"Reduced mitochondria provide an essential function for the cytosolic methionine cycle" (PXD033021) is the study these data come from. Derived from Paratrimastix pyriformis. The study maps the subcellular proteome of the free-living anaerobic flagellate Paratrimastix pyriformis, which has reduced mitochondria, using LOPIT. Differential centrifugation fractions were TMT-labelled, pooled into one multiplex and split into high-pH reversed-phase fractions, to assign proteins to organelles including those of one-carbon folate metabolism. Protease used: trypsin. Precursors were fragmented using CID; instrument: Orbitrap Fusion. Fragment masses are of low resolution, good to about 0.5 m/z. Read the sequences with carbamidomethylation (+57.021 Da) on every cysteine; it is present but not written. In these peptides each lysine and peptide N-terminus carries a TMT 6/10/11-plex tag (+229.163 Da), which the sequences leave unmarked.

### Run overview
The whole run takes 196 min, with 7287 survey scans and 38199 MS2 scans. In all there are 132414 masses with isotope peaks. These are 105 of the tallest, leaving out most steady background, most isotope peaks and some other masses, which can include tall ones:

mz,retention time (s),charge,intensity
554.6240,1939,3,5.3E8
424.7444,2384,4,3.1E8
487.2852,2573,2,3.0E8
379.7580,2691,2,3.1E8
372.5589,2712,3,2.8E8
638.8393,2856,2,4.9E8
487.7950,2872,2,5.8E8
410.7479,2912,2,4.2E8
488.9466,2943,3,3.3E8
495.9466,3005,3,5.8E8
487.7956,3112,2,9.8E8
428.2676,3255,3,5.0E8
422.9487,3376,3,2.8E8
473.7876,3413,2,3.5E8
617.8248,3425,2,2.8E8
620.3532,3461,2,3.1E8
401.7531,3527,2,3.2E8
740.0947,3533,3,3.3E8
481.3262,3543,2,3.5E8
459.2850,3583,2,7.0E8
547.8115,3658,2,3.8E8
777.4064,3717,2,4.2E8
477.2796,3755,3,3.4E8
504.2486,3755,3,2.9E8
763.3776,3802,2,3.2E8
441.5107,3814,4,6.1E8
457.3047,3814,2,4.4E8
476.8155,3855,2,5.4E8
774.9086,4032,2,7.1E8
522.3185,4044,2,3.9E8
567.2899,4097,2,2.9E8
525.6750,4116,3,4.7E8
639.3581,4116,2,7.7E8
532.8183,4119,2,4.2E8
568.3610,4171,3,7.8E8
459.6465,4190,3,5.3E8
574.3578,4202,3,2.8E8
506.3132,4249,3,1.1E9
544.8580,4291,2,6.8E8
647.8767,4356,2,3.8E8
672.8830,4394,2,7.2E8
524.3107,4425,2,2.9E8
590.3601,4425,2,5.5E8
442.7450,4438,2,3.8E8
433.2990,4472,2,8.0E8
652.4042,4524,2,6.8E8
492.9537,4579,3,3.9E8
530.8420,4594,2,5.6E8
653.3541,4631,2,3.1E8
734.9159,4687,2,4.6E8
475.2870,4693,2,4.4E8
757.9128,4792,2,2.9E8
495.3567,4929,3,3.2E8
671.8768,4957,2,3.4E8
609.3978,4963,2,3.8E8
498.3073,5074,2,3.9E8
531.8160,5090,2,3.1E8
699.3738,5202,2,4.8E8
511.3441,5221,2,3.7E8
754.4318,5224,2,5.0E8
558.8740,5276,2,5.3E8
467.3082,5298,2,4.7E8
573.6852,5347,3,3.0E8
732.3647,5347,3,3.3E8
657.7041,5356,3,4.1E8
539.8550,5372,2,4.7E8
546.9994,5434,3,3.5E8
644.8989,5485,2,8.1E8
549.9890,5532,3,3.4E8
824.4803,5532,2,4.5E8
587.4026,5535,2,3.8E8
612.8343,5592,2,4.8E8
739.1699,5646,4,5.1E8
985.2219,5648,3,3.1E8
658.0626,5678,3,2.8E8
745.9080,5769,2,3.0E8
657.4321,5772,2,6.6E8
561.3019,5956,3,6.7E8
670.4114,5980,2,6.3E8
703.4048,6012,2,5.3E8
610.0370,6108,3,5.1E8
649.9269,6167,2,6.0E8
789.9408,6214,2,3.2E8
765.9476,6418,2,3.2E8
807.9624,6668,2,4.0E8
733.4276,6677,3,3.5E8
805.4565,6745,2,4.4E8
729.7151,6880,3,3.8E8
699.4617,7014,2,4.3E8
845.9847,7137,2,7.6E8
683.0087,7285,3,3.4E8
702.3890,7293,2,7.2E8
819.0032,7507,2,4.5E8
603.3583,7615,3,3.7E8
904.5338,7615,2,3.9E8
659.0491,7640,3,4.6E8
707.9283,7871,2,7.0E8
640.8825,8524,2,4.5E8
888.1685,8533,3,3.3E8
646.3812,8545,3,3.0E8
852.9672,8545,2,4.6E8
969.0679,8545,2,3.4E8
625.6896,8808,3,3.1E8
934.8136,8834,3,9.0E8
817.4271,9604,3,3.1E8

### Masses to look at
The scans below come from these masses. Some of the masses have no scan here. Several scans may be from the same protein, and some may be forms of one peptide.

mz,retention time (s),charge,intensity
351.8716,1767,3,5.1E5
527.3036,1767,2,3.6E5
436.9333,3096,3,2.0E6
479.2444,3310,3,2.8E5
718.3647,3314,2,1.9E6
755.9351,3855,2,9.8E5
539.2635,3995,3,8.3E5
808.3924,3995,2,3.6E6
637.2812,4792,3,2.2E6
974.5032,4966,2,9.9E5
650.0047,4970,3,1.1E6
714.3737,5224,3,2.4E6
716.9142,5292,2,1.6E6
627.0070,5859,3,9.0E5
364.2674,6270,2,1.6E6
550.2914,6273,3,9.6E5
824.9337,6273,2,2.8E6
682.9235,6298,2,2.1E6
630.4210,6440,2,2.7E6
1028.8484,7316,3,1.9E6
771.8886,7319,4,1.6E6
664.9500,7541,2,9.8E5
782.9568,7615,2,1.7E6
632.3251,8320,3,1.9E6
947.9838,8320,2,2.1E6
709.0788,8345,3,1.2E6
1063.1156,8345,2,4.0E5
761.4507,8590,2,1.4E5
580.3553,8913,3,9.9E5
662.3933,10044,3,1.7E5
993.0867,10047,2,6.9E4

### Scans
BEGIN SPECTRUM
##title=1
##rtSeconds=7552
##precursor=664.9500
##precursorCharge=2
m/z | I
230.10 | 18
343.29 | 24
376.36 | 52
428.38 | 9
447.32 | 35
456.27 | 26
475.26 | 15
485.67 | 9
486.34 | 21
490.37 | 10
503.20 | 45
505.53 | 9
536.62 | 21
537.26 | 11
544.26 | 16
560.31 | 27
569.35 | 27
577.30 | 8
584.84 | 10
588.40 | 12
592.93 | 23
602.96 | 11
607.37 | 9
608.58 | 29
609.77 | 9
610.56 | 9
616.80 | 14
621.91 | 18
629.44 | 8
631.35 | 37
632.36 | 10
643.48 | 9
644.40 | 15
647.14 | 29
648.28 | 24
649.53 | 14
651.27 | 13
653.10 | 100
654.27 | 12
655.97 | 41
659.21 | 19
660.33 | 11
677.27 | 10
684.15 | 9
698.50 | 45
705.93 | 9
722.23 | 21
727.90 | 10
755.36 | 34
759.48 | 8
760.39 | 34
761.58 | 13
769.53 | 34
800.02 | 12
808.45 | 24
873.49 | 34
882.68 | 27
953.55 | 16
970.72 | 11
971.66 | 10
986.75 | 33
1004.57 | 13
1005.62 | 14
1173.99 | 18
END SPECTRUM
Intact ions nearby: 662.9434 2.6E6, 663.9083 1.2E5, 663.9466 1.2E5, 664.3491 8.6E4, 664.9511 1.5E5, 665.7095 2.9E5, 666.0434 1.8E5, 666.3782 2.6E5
Fragment annotation: 376.36 y1 +K; 447.32 y2 +A; 560.31 y3 +I; 631.35 y4 +A; 760.39 y5 +E; 873.49 y6 +L; 986.75 y7 +L; 343.29 b1 +L; 456.27 b2 +L; 569.35 b3 +L; 698.50 b4 +E; 769.53 b5 +A; 882.68 b6 +I; 953.55 b7 +A; 428.38 a2; 655.97 p-18^2; 632.36 y4 isotope; 761.58 y5 isotope
Proposed peptide: LLLEAIAK
P(correct): 99%

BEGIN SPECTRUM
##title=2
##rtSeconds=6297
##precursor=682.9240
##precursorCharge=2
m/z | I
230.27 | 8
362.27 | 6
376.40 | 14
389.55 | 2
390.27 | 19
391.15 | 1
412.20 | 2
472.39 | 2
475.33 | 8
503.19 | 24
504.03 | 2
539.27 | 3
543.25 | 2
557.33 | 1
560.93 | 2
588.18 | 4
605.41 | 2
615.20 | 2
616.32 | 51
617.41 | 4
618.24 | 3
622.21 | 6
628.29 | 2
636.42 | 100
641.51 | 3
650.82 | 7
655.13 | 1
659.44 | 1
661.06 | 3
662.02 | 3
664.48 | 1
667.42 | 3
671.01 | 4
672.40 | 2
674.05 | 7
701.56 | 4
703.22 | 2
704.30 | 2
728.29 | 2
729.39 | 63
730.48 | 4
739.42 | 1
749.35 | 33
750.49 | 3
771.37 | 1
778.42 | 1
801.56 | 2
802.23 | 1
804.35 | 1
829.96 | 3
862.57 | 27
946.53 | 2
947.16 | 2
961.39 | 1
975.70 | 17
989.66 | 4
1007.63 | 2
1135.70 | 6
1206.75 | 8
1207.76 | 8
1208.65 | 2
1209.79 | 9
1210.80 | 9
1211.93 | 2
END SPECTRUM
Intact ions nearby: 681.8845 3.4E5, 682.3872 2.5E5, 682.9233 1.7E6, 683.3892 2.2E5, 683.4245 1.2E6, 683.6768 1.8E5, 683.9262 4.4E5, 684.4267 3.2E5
Fragment annotation: 376.40 y1 +K; 539.27 y2 +Y; 636.42 y3 +P; 749.35 y4 +L; 862.57 y5 +I; 975.70 y6 +I; 390.27 b1 +C; 503.19 b2 +I; 616.32 b3 +I; 729.39 b4 +L; 989.66 b6 +PY; 362.27 a1; 475.33 a2; 701.56 a4; 674.05 p-18^2; 391.15 b1 isotope; 504.03 b2 isotope; 617.41 b3 isotope; 730.48 b4 isotope; 750.49 y4 isotope
Proposed peptide: CIILPYK
P(correct): 99%

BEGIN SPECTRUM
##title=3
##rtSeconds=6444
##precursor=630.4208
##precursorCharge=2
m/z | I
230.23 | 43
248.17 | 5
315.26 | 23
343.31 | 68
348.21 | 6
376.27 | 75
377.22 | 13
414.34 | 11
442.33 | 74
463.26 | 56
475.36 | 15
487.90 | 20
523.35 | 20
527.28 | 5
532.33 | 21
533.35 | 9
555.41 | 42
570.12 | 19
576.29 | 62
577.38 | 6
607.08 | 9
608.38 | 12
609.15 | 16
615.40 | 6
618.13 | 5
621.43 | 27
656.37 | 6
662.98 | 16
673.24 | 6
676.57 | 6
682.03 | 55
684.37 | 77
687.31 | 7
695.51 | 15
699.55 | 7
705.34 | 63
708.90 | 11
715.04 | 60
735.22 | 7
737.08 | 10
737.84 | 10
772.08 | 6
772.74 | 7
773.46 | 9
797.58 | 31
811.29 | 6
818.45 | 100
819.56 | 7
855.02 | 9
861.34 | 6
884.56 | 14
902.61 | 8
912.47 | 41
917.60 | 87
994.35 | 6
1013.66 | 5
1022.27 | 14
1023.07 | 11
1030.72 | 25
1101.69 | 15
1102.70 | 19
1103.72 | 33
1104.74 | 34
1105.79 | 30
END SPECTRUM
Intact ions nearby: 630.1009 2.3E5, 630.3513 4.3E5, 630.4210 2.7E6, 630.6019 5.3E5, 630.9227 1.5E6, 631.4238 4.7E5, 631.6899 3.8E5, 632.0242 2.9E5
Fragment annotation: 376.27 y1 +K; 463.26 y2 +S; 576.29 y3 +I; 705.34 y4 +E; 818.45 y5 +I; 917.60 y6 +V; 343.31 b1 +L; 442.33 b2 +V; 555.41 b3 +I; 684.37 b4 +E; 797.58 b5 +I; 884.56 b6 +S; 687.31 y4-18; 315.26 a1; 414.34 a2; 527.28 a3; 656.37 a4; 621.43 p-18^2; 377.22 y1 isotope; 577.38 y3 isotope; 819.56 y5 isotope
Proposed peptide: LVIEISK
P(correct): 99%

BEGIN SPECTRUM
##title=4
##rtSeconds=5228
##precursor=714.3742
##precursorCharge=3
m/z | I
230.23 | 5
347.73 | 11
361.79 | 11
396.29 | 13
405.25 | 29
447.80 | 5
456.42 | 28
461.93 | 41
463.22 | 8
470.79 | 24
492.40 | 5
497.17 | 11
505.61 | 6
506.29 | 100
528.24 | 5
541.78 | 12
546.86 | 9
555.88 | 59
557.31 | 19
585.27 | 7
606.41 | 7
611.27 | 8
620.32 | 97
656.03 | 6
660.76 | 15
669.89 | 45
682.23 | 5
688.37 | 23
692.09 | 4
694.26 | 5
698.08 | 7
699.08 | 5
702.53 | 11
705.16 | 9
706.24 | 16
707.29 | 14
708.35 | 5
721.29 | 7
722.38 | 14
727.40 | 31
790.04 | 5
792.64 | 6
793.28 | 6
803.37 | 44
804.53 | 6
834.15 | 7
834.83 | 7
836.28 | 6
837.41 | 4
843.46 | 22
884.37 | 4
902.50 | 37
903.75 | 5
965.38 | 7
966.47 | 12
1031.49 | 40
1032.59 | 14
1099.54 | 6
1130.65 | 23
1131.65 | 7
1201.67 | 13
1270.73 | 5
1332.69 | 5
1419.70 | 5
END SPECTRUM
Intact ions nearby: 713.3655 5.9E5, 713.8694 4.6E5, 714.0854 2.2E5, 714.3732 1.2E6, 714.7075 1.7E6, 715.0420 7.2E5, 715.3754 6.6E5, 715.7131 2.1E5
Fragment annotation: 456.42 y4; 557.31 y5 +T; 688.37 y6 +M; 803.37 y7 +D; 902.50 y8 +V; 1031.49 y9 +E; 1130.65 y10 +V; 1201.67 y11 +A; 1332.69 y12 +M; 1419.70 y13 +S; 528.24 b3 +AVQ; 585.27 b4 +G; 722.38 b5 +H; 361.79 b5^2; 405.25 b6^2 +S; 470.79 b7^2 +M; 506.29 b8^2 +A; 555.88 b9^2 +V; 620.32 b10^2 +E; 669.89 b11^2 +V; 727.40 b12^2 +D; 843.46 b14^2 +MT; 884.37 y8-18; 546.86 b9-18^2; 611.27 b10-18^2; 660.76 b11-18^2; 804.53 y7 isotope; 1032.59 y9 isotope; 1131.65 y10 isotope
Proposed peptide: AVQGHSMAVEVDMTPIAR
P(correct): 99%

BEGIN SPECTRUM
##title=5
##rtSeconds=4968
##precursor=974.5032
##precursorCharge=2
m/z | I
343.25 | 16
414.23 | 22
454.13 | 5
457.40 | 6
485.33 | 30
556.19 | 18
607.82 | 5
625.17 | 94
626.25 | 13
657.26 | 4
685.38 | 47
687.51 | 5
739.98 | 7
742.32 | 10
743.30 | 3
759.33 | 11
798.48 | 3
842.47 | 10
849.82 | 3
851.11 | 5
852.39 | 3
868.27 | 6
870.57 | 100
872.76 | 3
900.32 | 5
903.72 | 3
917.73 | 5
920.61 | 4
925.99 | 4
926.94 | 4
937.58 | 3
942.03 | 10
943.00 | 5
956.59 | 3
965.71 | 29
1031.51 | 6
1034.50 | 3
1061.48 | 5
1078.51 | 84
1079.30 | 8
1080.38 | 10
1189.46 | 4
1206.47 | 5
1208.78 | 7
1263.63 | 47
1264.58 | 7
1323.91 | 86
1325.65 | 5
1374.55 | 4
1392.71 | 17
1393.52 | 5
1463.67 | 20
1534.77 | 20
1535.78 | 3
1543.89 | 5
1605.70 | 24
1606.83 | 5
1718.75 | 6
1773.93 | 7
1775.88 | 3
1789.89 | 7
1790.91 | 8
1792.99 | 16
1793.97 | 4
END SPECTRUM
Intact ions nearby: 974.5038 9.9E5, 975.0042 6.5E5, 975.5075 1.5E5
Fragment annotation: 625.17 y5; 868.27 y7 +QD; 1078.51 y9 +PL; 1206.47 y10 +Q; 1263.63 y11 +G; 1392.71 y12 +E; 1463.67 y13 +A; 1534.77 y14 +A; 1605.70 y15 +A; 343.25 b1 +L; 414.23 b2 +A; 485.33 b3 +A; 556.19 b4 +A; 685.38 b5 +E; 742.32 b6 +G; 870.57 b7 +Q; 1080.38 b9 +PL; 1208.78 b10 +Q; 1323.91 b11 +D; 1543.89 b13 +GY; 1773.93 b15 +TE; 1061.48 y9-17; 1189.46 y10-17; 1374.55 y12-18; 852.39 b7-18; 457.40 a3; 657.26 a5; 842.47 a7; 759.33 y14-18^2 or y14-17^2; 965.71 p-18^2; 626.25 y5 isotope; 743.30 b6 isotope; 1264.58 y11 isotope; 1393.52 y12 isotope; 1535.78 y14 isotope; 1606.83 y15 isotope
Proposed peptide: LAAAEGQPLQDGYTER
P(correct): 99%

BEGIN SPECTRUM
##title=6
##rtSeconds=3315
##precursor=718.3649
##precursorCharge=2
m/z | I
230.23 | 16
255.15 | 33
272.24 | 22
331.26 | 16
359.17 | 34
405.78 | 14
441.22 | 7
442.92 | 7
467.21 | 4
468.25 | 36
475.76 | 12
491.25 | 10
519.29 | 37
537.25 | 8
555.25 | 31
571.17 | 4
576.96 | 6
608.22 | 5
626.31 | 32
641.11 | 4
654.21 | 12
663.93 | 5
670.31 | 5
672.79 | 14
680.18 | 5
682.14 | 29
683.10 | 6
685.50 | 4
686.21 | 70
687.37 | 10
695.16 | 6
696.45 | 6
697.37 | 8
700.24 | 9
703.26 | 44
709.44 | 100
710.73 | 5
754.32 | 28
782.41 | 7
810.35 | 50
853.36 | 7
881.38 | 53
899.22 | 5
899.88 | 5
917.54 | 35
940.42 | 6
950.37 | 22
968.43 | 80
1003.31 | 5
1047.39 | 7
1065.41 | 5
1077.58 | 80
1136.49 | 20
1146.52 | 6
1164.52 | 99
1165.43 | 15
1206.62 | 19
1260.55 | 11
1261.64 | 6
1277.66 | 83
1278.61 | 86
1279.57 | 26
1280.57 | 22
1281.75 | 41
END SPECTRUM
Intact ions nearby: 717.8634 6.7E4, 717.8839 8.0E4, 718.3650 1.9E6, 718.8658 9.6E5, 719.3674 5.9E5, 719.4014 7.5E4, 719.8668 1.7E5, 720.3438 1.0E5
Fragment annotation: 272.24 y2 +PR; 468.25 y4 +PV; 555.25 y5 +S; 626.31 y6 +A; 754.32 y7 +Q; 917.54 y8 +Y; 1077.58 y9 +C; 359.17 b1 +E; 519.29 b2 +C; 682.14 b3 +Y; 810.35 b4 +Q; 881.38 b5 +A; 968.43 b6 +S; 1065.41 b7 +P; 1164.52 b8 +V; 255.15 y2-17; 537.25 y5-18; 950.37 b6-18; 1047.39 b7-18; 1146.52 b8-18; 331.26 a1; 491.25 a2; 654.21 a3; 782.41 a4; 853.36 a5; 940.42 a6; 1136.49 a8; 709.44 p-18^2; 683.10 b3 isotope; 1165.43 b8 isotope
Proposed peptide: ECYQASPVPR
P(correct): 99%

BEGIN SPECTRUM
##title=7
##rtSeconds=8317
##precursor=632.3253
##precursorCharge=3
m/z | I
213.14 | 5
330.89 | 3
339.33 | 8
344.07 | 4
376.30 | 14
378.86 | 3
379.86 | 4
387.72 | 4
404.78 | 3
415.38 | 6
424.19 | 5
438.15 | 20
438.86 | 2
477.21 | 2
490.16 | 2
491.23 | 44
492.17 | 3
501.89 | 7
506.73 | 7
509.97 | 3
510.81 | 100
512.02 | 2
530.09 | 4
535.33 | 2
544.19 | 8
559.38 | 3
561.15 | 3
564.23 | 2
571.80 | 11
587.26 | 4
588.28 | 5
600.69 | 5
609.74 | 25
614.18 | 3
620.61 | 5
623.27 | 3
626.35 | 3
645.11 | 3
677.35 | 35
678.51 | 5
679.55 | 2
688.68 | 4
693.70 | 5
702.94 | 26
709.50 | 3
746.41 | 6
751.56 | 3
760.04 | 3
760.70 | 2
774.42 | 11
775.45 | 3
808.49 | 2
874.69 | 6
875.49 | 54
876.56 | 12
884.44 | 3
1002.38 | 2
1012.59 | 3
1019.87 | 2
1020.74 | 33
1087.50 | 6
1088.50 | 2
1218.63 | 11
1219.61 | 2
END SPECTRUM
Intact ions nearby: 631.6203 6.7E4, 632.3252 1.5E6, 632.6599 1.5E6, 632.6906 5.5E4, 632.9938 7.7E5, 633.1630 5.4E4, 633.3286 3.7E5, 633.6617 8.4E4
Fragment annotation: 376.30 y1 +K; 491.23 y2 +D; 677.35 y3 +W; 808.49 y4 +M; 510.81 y6^2 +PD; 588.28 b3 +IMN; 774.42 b4 +W; 875.49 b5 +T; 438.15 b5^2; 1087.50 b7 +PD; 1218.63 b8 +M; 609.74 b8^2; 702.94 b9^2 +W; 492.17 y2 isotope; 678.51 y3 isotope; 775.45 b4 isotope; 876.56 b5 isotope; 1088.50 b7 isotope; 1219.61 b8 isotope
Proposed peptide: IMNWTPDMWDK
P(correct): 99%

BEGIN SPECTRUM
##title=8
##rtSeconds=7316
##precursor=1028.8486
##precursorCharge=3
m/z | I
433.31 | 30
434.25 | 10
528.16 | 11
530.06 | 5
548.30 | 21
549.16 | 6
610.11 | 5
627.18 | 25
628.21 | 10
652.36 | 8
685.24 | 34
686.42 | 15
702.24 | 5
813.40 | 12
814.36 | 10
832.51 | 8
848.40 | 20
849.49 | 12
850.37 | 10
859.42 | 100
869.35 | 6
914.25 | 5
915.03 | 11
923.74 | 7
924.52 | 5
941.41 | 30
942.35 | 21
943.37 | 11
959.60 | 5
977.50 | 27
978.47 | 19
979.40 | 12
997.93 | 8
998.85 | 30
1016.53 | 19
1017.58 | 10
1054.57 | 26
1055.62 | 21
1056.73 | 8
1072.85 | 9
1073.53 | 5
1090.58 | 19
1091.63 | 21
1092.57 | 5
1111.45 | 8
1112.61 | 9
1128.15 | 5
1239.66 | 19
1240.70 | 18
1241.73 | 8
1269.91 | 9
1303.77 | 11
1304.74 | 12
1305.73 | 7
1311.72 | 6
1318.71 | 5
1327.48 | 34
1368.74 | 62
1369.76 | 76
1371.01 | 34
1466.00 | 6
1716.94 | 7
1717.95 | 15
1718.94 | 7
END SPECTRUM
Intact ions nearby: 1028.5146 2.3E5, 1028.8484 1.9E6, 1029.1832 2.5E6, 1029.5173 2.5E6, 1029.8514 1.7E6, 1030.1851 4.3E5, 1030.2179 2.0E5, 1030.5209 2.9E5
Fragment annotation: 433.31 y2 +GK; 548.30 y3 +D; 685.24 y4 +H; 848.40 y5 +Y; 977.50 y6 +E; 1090.58 y7 +I; 1303.77 y9 +NV; 652.36 y9^2; 1716.94 y13; 859.42 y13^2; 1072.85 y17^2; 813.40 b4; 941.41 b5 +Q; 1054.57 b6 +L; 1111.45 b7 +G; 1239.66 b8 +Q; 1368.74 b9 +E; 997.93 b15^2; 959.60 y6-18; 1073.53 y7-17; 434.25 y2 isotope; 549.16 y3 isotope; 686.42 y4 isotope; 849.49 y5 isotope; 942.35 b5 isotope; 978.47 y6 isotope; 1055.62 b6 isotope; 1240.70 b8 isotope
Proposed peptide: SFYWQLGQEPGCVNVIEYHDGK
P(correct): 99%

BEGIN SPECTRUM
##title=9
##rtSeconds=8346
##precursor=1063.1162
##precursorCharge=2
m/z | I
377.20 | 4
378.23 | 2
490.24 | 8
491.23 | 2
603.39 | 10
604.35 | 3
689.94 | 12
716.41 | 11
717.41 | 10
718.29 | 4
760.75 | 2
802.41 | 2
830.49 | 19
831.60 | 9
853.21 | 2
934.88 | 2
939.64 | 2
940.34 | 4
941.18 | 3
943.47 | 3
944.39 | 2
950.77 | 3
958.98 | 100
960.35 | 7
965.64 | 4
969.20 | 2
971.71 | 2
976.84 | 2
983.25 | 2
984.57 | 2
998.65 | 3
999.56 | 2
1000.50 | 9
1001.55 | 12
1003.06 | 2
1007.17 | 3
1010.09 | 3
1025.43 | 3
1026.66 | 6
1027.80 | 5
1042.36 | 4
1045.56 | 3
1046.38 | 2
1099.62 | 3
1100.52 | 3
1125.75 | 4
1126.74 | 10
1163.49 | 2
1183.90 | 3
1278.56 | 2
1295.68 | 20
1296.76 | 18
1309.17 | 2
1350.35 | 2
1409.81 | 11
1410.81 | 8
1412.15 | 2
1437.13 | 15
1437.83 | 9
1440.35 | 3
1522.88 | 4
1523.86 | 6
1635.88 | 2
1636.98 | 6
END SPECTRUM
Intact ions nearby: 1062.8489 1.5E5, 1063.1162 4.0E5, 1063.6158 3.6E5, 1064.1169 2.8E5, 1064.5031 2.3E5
Fragment annotation: 717.41 y7; 943.47 y9 +PE; 1000.50 y10 +G; 1099.62 y11 +V; 1295.68 y13 +PV; 1409.81 y14 +N; 1522.88 y15 +L; 1635.88 y16 +I; 377.20 b1 +F; 490.24 b2 +I; 603.39 b3 +I; 716.41 b4 +L; 830.49 b5 +N; 1026.66 b7 +PV; 1125.75 b8 +V; 1278.56 y13-17; 998.65 a7; 491.23 b2 isotope; 604.35 b3 isotope; 718.29 y7 isotope; 831.60 b5 isotope; 944.39 y9 isotope; 1100.52 y11 isotope; 1296.76 y13 isotope; 1410.81 y14 isotope
Proposed peptide: FIILNPVVGPEPVTGSTR
P(correct): 99%

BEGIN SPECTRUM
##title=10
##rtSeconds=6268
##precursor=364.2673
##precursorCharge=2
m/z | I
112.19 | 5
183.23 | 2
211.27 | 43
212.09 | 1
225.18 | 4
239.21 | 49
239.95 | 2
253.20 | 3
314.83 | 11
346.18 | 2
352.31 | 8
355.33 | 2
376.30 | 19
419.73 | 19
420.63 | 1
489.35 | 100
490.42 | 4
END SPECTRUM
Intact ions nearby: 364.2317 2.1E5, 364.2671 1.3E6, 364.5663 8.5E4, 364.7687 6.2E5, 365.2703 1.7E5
Fragment annotation: nothing assigned
Proposed peptide: no reliable match

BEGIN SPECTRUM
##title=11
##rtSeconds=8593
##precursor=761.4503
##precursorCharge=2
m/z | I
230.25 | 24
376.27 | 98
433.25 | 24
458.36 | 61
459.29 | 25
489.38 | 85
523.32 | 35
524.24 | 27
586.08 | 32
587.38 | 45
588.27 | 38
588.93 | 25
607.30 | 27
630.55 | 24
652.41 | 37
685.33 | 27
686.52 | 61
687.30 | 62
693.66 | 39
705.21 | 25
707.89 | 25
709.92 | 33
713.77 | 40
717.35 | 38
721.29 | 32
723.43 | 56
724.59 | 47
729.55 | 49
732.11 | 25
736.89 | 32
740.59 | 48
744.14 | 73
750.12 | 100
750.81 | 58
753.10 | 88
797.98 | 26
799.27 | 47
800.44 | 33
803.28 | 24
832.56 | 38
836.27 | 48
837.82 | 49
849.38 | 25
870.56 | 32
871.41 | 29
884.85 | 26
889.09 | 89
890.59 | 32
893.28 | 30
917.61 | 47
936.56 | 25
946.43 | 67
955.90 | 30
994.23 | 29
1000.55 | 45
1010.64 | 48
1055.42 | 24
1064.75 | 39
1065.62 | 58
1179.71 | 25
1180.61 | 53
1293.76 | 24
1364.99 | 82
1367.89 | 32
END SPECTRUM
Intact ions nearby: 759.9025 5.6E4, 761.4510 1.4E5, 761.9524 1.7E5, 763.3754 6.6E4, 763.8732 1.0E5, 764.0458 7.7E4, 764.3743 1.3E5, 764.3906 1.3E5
Fragment annotation: 376.27 y1 +K; 523.32 y2 +F; 652.41 y3 +E; 723.43 y4 +A; 836.27 y5 +L; 1064.75 y7 +EV; 1179.71 y8 +D; 458.36 b2 +LD; 587.38 b3 +E; 686.52 b4 +V; 870.56 b6 +LA; 459.29 b2 isotope
Proposed peptide: LDEVLAEFK
P(correct): 99%

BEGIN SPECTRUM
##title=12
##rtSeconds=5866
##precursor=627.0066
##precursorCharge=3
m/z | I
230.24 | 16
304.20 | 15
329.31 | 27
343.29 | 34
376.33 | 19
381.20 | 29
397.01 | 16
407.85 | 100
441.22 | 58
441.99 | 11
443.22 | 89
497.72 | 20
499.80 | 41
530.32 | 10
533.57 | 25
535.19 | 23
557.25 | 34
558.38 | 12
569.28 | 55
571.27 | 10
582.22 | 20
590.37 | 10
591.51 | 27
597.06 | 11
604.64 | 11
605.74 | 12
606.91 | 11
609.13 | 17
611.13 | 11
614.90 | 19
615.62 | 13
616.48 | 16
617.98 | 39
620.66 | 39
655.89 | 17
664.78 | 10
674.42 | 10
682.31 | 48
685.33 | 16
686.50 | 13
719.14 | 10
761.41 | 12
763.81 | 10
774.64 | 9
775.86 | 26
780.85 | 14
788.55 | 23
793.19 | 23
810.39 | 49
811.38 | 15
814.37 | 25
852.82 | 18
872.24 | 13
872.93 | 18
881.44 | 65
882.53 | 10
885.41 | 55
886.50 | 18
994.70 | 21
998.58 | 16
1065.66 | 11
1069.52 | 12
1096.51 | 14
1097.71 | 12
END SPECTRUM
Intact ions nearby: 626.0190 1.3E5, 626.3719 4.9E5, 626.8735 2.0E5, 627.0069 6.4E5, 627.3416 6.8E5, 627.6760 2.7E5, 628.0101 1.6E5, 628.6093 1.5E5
Fragment annotation: 304.20 y2 +ER; 441.22 y3 +H; 569.28 y4 +Q; 682.31 y5 +L; 810.39 y6 +Q; 881.44 y7 +A; 497.72 y8^2 +L; 1065.66 y9 +A; 533.57 y9^2; 775.86 y13^2; 329.31 b1 +V; 557.25 b3 +PM; 685.33 b4 +Q; 343.29 b4^2; 814.37 b5 +E; 407.85 b5^2; 885.41 b6 +A; 443.22 b6^2; 998.58 b7 +L; 499.80 b7^2; 1069.52 b8 +A; 535.19 b8^2; 655.89 b10^2 +QL; 788.55 b12^2 +QH; 590.37 b9-18^2; 558.38 b3 isotope; 811.38 y6 isotope; 882.53 y7 isotope; 886.50 b6 isotope
Proposed peptide: VPMQEALAQLQHER
P(correct): 99%

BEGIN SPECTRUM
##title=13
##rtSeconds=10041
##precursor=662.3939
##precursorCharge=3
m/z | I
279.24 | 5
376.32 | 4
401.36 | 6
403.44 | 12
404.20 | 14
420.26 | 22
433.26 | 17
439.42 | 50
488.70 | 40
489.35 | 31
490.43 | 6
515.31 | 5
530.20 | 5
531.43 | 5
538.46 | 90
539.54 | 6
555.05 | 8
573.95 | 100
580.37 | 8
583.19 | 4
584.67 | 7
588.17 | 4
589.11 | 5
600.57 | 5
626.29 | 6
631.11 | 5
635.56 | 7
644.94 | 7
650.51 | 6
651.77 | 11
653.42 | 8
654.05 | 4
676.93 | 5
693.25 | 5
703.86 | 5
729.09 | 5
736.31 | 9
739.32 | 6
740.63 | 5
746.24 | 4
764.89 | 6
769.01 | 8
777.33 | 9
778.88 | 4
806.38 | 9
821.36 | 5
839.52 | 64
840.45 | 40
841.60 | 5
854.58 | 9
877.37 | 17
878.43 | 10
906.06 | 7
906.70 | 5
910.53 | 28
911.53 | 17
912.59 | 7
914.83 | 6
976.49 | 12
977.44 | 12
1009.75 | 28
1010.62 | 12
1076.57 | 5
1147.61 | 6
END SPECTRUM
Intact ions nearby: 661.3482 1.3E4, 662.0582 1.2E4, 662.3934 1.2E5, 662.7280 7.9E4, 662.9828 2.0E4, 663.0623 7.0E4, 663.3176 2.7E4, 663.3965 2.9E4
Fragment annotation: 401.36 y3 +LLR; 530.20 y4 +E; 839.52 y7 +PLV; 420.26 y7^2; 910.53 y8 +A; 1009.75 y9 +V; 555.05 y10^2 +V; 806.38 b6; 877.37 b7 +A; 439.42 b7^2; 976.49 b8 +V; 488.70 b8^2; 538.46 b9^2 +V; 573.95 b10^2 +A; 906.06 b16^2; 840.45 y7 isotope; 878.43 b7 isotope; 911.53 y8 isotope; 1010.62 y9 isotope
Proposed peptide: TAFGEAAVVAPLVELLR
P(correct): 99%

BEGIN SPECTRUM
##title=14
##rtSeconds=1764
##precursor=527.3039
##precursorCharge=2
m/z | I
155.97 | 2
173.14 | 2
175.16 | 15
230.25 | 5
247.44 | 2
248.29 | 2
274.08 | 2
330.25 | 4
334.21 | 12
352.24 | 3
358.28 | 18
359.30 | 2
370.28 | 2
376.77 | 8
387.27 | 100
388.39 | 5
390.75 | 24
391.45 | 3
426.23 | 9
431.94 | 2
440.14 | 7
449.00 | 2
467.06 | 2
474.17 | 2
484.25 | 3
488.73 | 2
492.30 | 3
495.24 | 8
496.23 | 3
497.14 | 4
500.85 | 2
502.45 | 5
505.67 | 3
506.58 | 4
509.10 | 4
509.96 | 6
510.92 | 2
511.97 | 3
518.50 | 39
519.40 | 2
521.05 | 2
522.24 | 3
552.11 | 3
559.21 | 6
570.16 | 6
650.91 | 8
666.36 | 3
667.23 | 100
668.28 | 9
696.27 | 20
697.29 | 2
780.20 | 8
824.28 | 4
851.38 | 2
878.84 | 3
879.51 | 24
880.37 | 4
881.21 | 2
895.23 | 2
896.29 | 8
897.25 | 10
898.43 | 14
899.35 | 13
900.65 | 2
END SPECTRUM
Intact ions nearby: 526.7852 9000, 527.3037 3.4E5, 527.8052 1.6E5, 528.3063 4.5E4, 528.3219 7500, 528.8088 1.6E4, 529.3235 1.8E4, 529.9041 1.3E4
Fragment annotation: 175.16 y1 +R; 274.08 y2 +V; 387.27 y3 +L; 559.21 y5 +GD; 696.27 y6 +H; 358.28 b1 +Q; 495.24 b2 +H; 667.23 b4 +GD; 334.21 b4^2; 780.20 b5 +L; 390.75 b5^2; 879.51 b6 +V; 484.25 y4-18; 330.25 a1; 518.50 p-18^2; 359.30 b1 isotope; 388.39 y3 isotope; 496.23 b2 isotope; 668.28 b4 isotope; 697.29 y6 isotope; 880.37 b6 isotope
Proposed peptide: QHGDLVR
P(correct): 99%

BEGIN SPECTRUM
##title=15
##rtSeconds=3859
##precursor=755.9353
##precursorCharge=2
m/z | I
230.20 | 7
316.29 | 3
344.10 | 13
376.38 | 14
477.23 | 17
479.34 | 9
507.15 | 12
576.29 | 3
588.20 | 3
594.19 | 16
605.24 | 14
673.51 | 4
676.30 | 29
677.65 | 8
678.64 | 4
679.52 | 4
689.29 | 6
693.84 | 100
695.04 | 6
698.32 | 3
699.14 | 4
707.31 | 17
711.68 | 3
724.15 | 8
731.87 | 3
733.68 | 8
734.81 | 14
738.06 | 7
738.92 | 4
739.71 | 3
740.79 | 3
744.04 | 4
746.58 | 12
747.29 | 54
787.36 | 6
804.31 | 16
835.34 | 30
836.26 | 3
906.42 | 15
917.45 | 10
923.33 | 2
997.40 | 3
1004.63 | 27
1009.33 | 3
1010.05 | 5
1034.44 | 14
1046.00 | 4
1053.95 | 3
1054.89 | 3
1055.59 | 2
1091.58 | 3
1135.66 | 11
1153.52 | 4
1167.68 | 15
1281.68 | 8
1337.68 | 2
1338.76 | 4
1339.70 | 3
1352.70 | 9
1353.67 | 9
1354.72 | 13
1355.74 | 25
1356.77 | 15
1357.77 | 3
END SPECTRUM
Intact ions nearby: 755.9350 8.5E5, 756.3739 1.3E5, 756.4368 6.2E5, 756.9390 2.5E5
Fragment annotation: 477.23 y2 +TK; 605.24 y3 +Q; 676.30 y4 +A; 804.31 y5 +Q; 917.45 y6 +L; 1004.63 y7 +S; 1167.68 y8 +Y; 344.10 b1 +N; 507.15 b2 +Y; 594.19 b3 +S; 707.31 b4 +L; 835.34 b5 +Q; 906.42 b6 +A; 1034.44 b7 +Q; 588.20 y3-17; 787.36 y5-17; 576.29 b3-18; 689.29 b4-18; 747.29 p-18^2; 836.26 b5 isotope
Proposed peptide: NYSLQAQTK
P(correct): 99%

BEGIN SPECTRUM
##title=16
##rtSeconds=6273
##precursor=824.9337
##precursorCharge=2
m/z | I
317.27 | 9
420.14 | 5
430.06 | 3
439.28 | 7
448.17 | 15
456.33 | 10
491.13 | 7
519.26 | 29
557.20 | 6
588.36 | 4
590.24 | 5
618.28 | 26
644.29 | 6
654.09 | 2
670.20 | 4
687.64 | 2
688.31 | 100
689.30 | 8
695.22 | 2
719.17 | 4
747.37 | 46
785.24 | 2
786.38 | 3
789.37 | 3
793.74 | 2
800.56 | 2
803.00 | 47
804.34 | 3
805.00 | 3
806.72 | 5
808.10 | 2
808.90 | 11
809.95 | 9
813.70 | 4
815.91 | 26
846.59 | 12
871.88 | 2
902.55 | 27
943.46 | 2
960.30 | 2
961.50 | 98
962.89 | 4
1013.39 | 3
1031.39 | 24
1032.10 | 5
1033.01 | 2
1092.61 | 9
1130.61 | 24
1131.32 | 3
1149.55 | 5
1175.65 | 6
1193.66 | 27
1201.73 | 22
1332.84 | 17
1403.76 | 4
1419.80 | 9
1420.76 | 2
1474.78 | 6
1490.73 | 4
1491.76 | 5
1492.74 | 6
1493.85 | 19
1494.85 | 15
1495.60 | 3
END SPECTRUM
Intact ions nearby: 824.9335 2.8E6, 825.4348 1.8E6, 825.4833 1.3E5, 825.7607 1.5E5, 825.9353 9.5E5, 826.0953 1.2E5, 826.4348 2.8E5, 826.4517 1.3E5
Relative to scan 4, the neutral mass is about 492.25 Da lighter. Shared peaks include scan 4's y4, y6, y7, y8, y9, y10, y11 and y12.
Fragment annotation: 456.33 y4; 688.31 y6 +MT; 803.00 y7 +D; 902.55 y8 +V; 1031.39 y9 +E; 1130.61 y10 +V; 1201.73 y11 +A; 1332.84 y12 +M; 317.27 b1 +S; 448.17 b2 +M; 519.26 b3 +A; 618.28 b4 +V; 747.37 b5 +E; 846.59 b6 +V; 961.50 b7 +D; 1092.61 b8 +M; 1193.66 b9 +T; 1403.76 b11 +PI; 1474.78 b12 +A; 439.28 y4-17; 786.38 y7-17; 1013.39 y9-18; 943.46 b7-18; 1175.65 b9-18; 420.14 a2; 590.24 a4; 815.91 p-18^2; 689.30 y6 isotope
Proposed peptide: SMAVEVDMTPIAR
P(correct): 99%

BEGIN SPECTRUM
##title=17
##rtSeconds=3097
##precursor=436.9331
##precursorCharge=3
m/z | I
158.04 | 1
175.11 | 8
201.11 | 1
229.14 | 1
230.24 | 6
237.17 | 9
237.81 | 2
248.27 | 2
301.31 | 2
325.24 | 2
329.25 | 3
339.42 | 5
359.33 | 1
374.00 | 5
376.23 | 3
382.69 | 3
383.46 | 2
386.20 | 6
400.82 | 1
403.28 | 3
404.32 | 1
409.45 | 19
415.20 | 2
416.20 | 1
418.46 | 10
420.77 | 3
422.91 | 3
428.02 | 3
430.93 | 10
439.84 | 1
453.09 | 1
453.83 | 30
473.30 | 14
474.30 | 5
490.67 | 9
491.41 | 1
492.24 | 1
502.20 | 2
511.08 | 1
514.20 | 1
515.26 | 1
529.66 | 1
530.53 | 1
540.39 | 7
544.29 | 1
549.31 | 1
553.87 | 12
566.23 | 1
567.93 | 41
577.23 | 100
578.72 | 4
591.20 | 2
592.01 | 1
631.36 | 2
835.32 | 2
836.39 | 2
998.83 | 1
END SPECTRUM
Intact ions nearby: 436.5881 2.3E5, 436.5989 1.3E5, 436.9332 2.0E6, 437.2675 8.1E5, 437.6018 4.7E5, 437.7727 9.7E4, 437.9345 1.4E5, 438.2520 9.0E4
Fragment annotation: 175.11 y1 +R; 403.28 y3 +PM; 409.45 y5^2 +GK; 490.67 y6^2 +Y; 329.25 b1 +V; 453.83 b4^2 +YGK; 567.93 b6^2 +PM; 386.20 y3-17; 301.31 a1; 430.93 p-18^3
Proposed peptide: VYGKPMR
P(correct): 90%

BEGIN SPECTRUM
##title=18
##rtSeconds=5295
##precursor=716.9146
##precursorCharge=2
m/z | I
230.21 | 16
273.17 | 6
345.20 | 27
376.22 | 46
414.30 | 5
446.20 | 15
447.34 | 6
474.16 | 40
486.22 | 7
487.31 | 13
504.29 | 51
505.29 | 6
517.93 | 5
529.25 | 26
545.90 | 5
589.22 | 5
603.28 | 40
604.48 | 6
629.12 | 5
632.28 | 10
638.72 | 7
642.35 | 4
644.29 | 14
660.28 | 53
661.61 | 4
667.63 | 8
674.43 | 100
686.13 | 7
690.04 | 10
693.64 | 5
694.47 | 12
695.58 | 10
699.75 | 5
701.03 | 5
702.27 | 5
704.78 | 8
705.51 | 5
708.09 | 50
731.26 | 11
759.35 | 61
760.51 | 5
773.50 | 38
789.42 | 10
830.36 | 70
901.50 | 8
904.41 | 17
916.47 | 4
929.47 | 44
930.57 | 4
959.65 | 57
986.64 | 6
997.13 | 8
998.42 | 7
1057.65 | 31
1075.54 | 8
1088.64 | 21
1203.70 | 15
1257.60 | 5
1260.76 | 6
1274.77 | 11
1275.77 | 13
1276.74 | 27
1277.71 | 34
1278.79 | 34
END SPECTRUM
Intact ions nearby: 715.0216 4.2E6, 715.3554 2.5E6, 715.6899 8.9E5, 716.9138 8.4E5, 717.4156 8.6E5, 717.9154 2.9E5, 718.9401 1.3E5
Fragment annotation: 376.22 y1 +K; 504.29 y2 +Q; 603.28 y3 +V; 674.43 y4 +A; 773.50 y5 +V; 959.65 y6 +W; 1088.64 y7 +E; 345.20 b1 +D; 474.16 b2 +E; 660.28 b3 +W; 759.35 b4 +V; 830.36 b5 +A; 929.47 b6 +V; 1057.65 b7 +Q; 486.22 y2-18; 487.31 y2-17; 642.35 b3-18; 446.20 a2; 632.28 a3; 901.50 a6; 708.09 p-18^2; 505.29 y2 isotope; 604.48 y3 isotope; 760.51 b4 isotope; 930.57 b6 isotope
Proposed peptide: DEWVAVQK
P(correct): 99%

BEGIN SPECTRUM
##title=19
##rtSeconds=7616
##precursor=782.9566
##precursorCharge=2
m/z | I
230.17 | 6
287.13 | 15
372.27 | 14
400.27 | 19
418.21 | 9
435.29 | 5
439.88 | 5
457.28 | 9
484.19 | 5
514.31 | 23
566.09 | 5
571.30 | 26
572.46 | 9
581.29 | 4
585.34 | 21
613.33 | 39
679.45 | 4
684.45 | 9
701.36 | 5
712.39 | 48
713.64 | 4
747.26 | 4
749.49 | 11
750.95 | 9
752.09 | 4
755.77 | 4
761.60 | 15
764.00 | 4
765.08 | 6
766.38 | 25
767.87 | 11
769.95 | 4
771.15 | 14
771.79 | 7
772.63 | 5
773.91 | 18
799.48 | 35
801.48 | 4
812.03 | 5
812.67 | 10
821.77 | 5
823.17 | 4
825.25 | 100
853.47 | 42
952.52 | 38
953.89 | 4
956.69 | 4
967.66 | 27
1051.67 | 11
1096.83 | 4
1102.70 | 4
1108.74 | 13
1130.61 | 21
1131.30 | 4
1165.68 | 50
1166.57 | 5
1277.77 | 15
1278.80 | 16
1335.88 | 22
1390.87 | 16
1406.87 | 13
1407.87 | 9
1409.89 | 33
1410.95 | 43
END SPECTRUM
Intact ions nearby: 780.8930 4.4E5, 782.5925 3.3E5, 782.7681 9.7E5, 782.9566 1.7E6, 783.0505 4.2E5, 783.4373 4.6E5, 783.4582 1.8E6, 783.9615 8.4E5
Fragment annotation: 435.29 y3 +FLR; 766.38 y6 +PAY; 853.47 y7 +S; 952.52 y8 +V; 1051.67 y9 +V; 1108.74 y10 +G; 1165.68 y11 +G; 1278.80 y12 +L; 287.13 b1 +G; 400.27 b2 +L; 457.28 b3 +G; 514.31 b4 +G; 613.33 b5 +V; 712.39 b6 +V; 799.48 b7 +S; 967.66 b9 +PA; 1130.61 b10 +Y; 1277.77 b11 +F; 1390.87 b12 +L; 581.29 y4-17; 749.49 y6-17; 372.27 a2; 585.34 a5; 684.45 a6; 1102.70 a10; 418.21 y3-17 or y7-18^2; 773.91 p-18^2; 1166.57 y11 isotope
Proposed peptide: GLGGVVSPAYFLR
P(correct): 99%

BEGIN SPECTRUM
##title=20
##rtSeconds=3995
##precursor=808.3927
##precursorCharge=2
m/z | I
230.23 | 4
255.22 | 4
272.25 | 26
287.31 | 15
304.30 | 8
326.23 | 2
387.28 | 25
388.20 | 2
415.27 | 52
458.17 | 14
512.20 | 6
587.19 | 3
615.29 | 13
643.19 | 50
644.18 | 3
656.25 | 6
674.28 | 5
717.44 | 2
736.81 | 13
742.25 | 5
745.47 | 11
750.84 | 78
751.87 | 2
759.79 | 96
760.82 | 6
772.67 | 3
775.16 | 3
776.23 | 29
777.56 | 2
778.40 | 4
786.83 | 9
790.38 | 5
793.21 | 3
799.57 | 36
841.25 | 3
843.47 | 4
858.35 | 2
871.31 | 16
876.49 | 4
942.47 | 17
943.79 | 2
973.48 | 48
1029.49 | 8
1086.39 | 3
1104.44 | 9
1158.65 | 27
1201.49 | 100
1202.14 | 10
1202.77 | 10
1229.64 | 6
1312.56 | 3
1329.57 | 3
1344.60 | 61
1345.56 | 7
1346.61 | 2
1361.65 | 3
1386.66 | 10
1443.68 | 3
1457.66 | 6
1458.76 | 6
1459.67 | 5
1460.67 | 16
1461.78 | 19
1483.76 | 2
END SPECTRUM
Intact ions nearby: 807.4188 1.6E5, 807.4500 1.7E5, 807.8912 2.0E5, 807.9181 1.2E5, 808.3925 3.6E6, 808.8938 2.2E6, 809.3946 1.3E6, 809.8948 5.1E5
Fragment annotation: 272.25 y2 +RP; 458.17 y4 +AD; 587.19 y5 +E; 674.28 y6 +S; 745.47 y7 +A; 876.49 y8 +M; 973.48 y9 +P; 1104.44 y10 +M; 1201.49 y11 +P; 1329.57 y12 +Q; 287.31 b1 +G; 415.27 b2 +Q; 512.20 b3 +P; 643.19 b4 +M; 871.31 b6 +PM; 942.47 b7 +A; 1029.49 b8 +S; 1158.65 b9 +E; 1229.64 b10 +A; 1344.60 b11 +D; 750.84 b12^2 +R; 255.22 y2-17; 858.35 y8-18; 1086.39 y10-18; 1312.56 y12-17; 1483.76 b12-17; 615.29 a4; 843.47 a6; 387.28 y3 or a2; 799.57 p-18^2; 644.18 b4 isotope; 1345.56 b11 isotope
Proposed peptide: GQPMPMASEADRP
P(correct): 99%

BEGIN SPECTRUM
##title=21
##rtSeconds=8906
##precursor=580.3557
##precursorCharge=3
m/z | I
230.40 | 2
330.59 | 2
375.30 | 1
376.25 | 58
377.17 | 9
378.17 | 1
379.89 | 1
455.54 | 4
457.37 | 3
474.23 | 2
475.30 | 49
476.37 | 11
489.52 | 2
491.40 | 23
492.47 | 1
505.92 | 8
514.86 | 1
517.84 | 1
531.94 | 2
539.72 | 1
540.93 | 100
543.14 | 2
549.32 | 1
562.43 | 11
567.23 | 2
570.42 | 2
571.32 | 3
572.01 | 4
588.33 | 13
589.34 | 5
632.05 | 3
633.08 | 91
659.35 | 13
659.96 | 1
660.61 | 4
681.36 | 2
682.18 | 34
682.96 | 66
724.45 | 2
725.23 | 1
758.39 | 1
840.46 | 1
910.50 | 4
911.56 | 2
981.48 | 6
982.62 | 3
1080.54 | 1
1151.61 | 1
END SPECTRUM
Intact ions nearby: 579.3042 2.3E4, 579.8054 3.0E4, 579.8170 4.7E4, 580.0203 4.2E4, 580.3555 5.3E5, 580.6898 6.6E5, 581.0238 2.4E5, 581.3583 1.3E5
Fragment annotation: nothing assigned
Proposed peptide: not identified

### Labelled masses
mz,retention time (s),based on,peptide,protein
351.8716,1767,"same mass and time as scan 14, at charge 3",QHGDLVR,SET domain-containing protein (A0ABQ8UWG2)
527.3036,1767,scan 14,QHGDLVR,SET domain-containing protein (A0ABQ8UWG2)
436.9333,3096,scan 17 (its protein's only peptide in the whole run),VYGKPMR,Splicing factor 3B subunit 4 (A0ABQ8UNE3) (rests on one peptide)
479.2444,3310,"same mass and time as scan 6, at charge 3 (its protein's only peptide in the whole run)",ECYQASPVPR,Uncharacterized protein (A0ABQ8UCC8) (rests on one peptide)
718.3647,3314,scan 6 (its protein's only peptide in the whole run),ECYQASPVPR,Uncharacterized protein (A0ABQ8UCC8) (rests on one peptide)
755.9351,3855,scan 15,NYSLQAQTK,SET domain-containing protein (A0ABQ8UWG2)
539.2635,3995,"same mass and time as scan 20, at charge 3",GQPMPMASEADRP,2'-phosphotransferase (A0ABQ8V0V5)
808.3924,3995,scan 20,GQPMPMASEADRP,2'-phosphotransferase (A0ABQ8V0V5)
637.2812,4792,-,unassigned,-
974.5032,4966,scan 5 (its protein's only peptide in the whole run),LAAAEGQPLQDGYTER,Rho-GAP domain-containing protein (A0ABQ8ULJ9) (rests on one peptide)
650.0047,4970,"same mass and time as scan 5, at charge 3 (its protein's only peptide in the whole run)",LAAAEGQPLQDGYTER,Rho-GAP domain-containing protein (A0ABQ8ULJ9) (rests on one peptide)
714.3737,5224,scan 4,AVQGHSMAVEVDMTPIAR,2'-phosphotransferase (A0ABQ8V0V5)
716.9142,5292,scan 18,DEWVAVQK,SET domain-containing protein (A0ABQ8UWG2)
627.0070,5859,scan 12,VPMQEALAQLQHER,Glucokinase regulatory protein (A0ABQ8UCW1)
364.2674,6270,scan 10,unassigned,-
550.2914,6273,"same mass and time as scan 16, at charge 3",SMAVEVDMTPIAR,2'-phosphotransferase (A0ABQ8V0V5)
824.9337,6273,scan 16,SMAVEVDMTPIAR,2'-phosphotransferase (A0ABQ8V0V5)
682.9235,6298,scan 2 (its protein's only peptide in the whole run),CIILPYK,Protein YIPF (A0ABQ8UHK8) (rests on one peptide)
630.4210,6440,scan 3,LVIEISK,SET domain-containing protein (A0ABQ8UWG2)
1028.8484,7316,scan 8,SFYWQLGQEPGCVNVIEYHDGK,Histidine phosphatase family protein (A0ABQ8UPT9)
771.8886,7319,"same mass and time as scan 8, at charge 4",SFYWQLGQEPGCVNVIEYHDGK,Histidine phosphatase family protein (A0ABQ8UPT9)
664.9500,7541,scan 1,LLLEAIAK,Uncharacterized protein (A0ABQ8UMS7)
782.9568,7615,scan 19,GLGGVVSPAYFLR,2'-phosphotransferase (A0ABQ8V0V5)
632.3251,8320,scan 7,IMNWTPDMWDK,Histidine phosphatase family protein (A0ABQ8UPT9)
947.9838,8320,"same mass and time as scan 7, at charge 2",IMNWTPDMWDK,Histidine phosphatase family protein (A0ABQ8UPT9)
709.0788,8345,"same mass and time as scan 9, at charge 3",FIILNPVVGPEPVTGSTR,Glucokinase regulatory protein (A0ABQ8UCW1)
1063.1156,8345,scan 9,FIILNPVVGPEPVTGSTR,Glucokinase regulatory protein (A0ABQ8UCW1)
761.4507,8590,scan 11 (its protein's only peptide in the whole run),LDEVLAEFK,Metal transporter cnnm-1 (A0ABQ8UGC5) (rests on one peptide)
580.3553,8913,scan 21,unassigned,-
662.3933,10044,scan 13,TAFGEAAVVAPLVELLR,Uncharacterized protein (A0ABQ8UMS7)
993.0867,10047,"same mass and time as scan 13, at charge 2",TAFGEAAVVAPLVELLR,Uncharacterized protein (A0ABQ8UMS7)

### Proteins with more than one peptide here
- Scans 1 and 13: 2 peptides of Uncharacterized protein (PAPYR_4855, A0ABQ8UMS7). These scans cover residues 489-505 and 762-769 of its 1039 residues.
- Scans 3, 14, 15 and 18: 4 peptides of SET domain-containing protein (PAPYR_1816, A0ABQ8UWG2). These scans cover residues 196-203, 308-316, 374-380 and 572-578 of its 604 residues.
- Scans 4, 16, 19 and 20: 4 peptides of 2'-phosphotransferase (PAPYR_717, A0ABQ8V0V5). These scans cover residues 87-104, 186-198 and 204-216 of its 216 residues.
- Scans 7 and 8: 2 peptides of Histidine phosphatase family protein (PAPYR_4111, A0ABQ8UPT9). These scans cover residues 196-217 and 222-232 of its 240 residues.
- Scans 9 and 12: 2 peptides of Glucokinase regulatory protein (PAPYR_9112, A0ABQ8UCW1). These scans cover residues 234-251 and 713-726 of its 744 residues.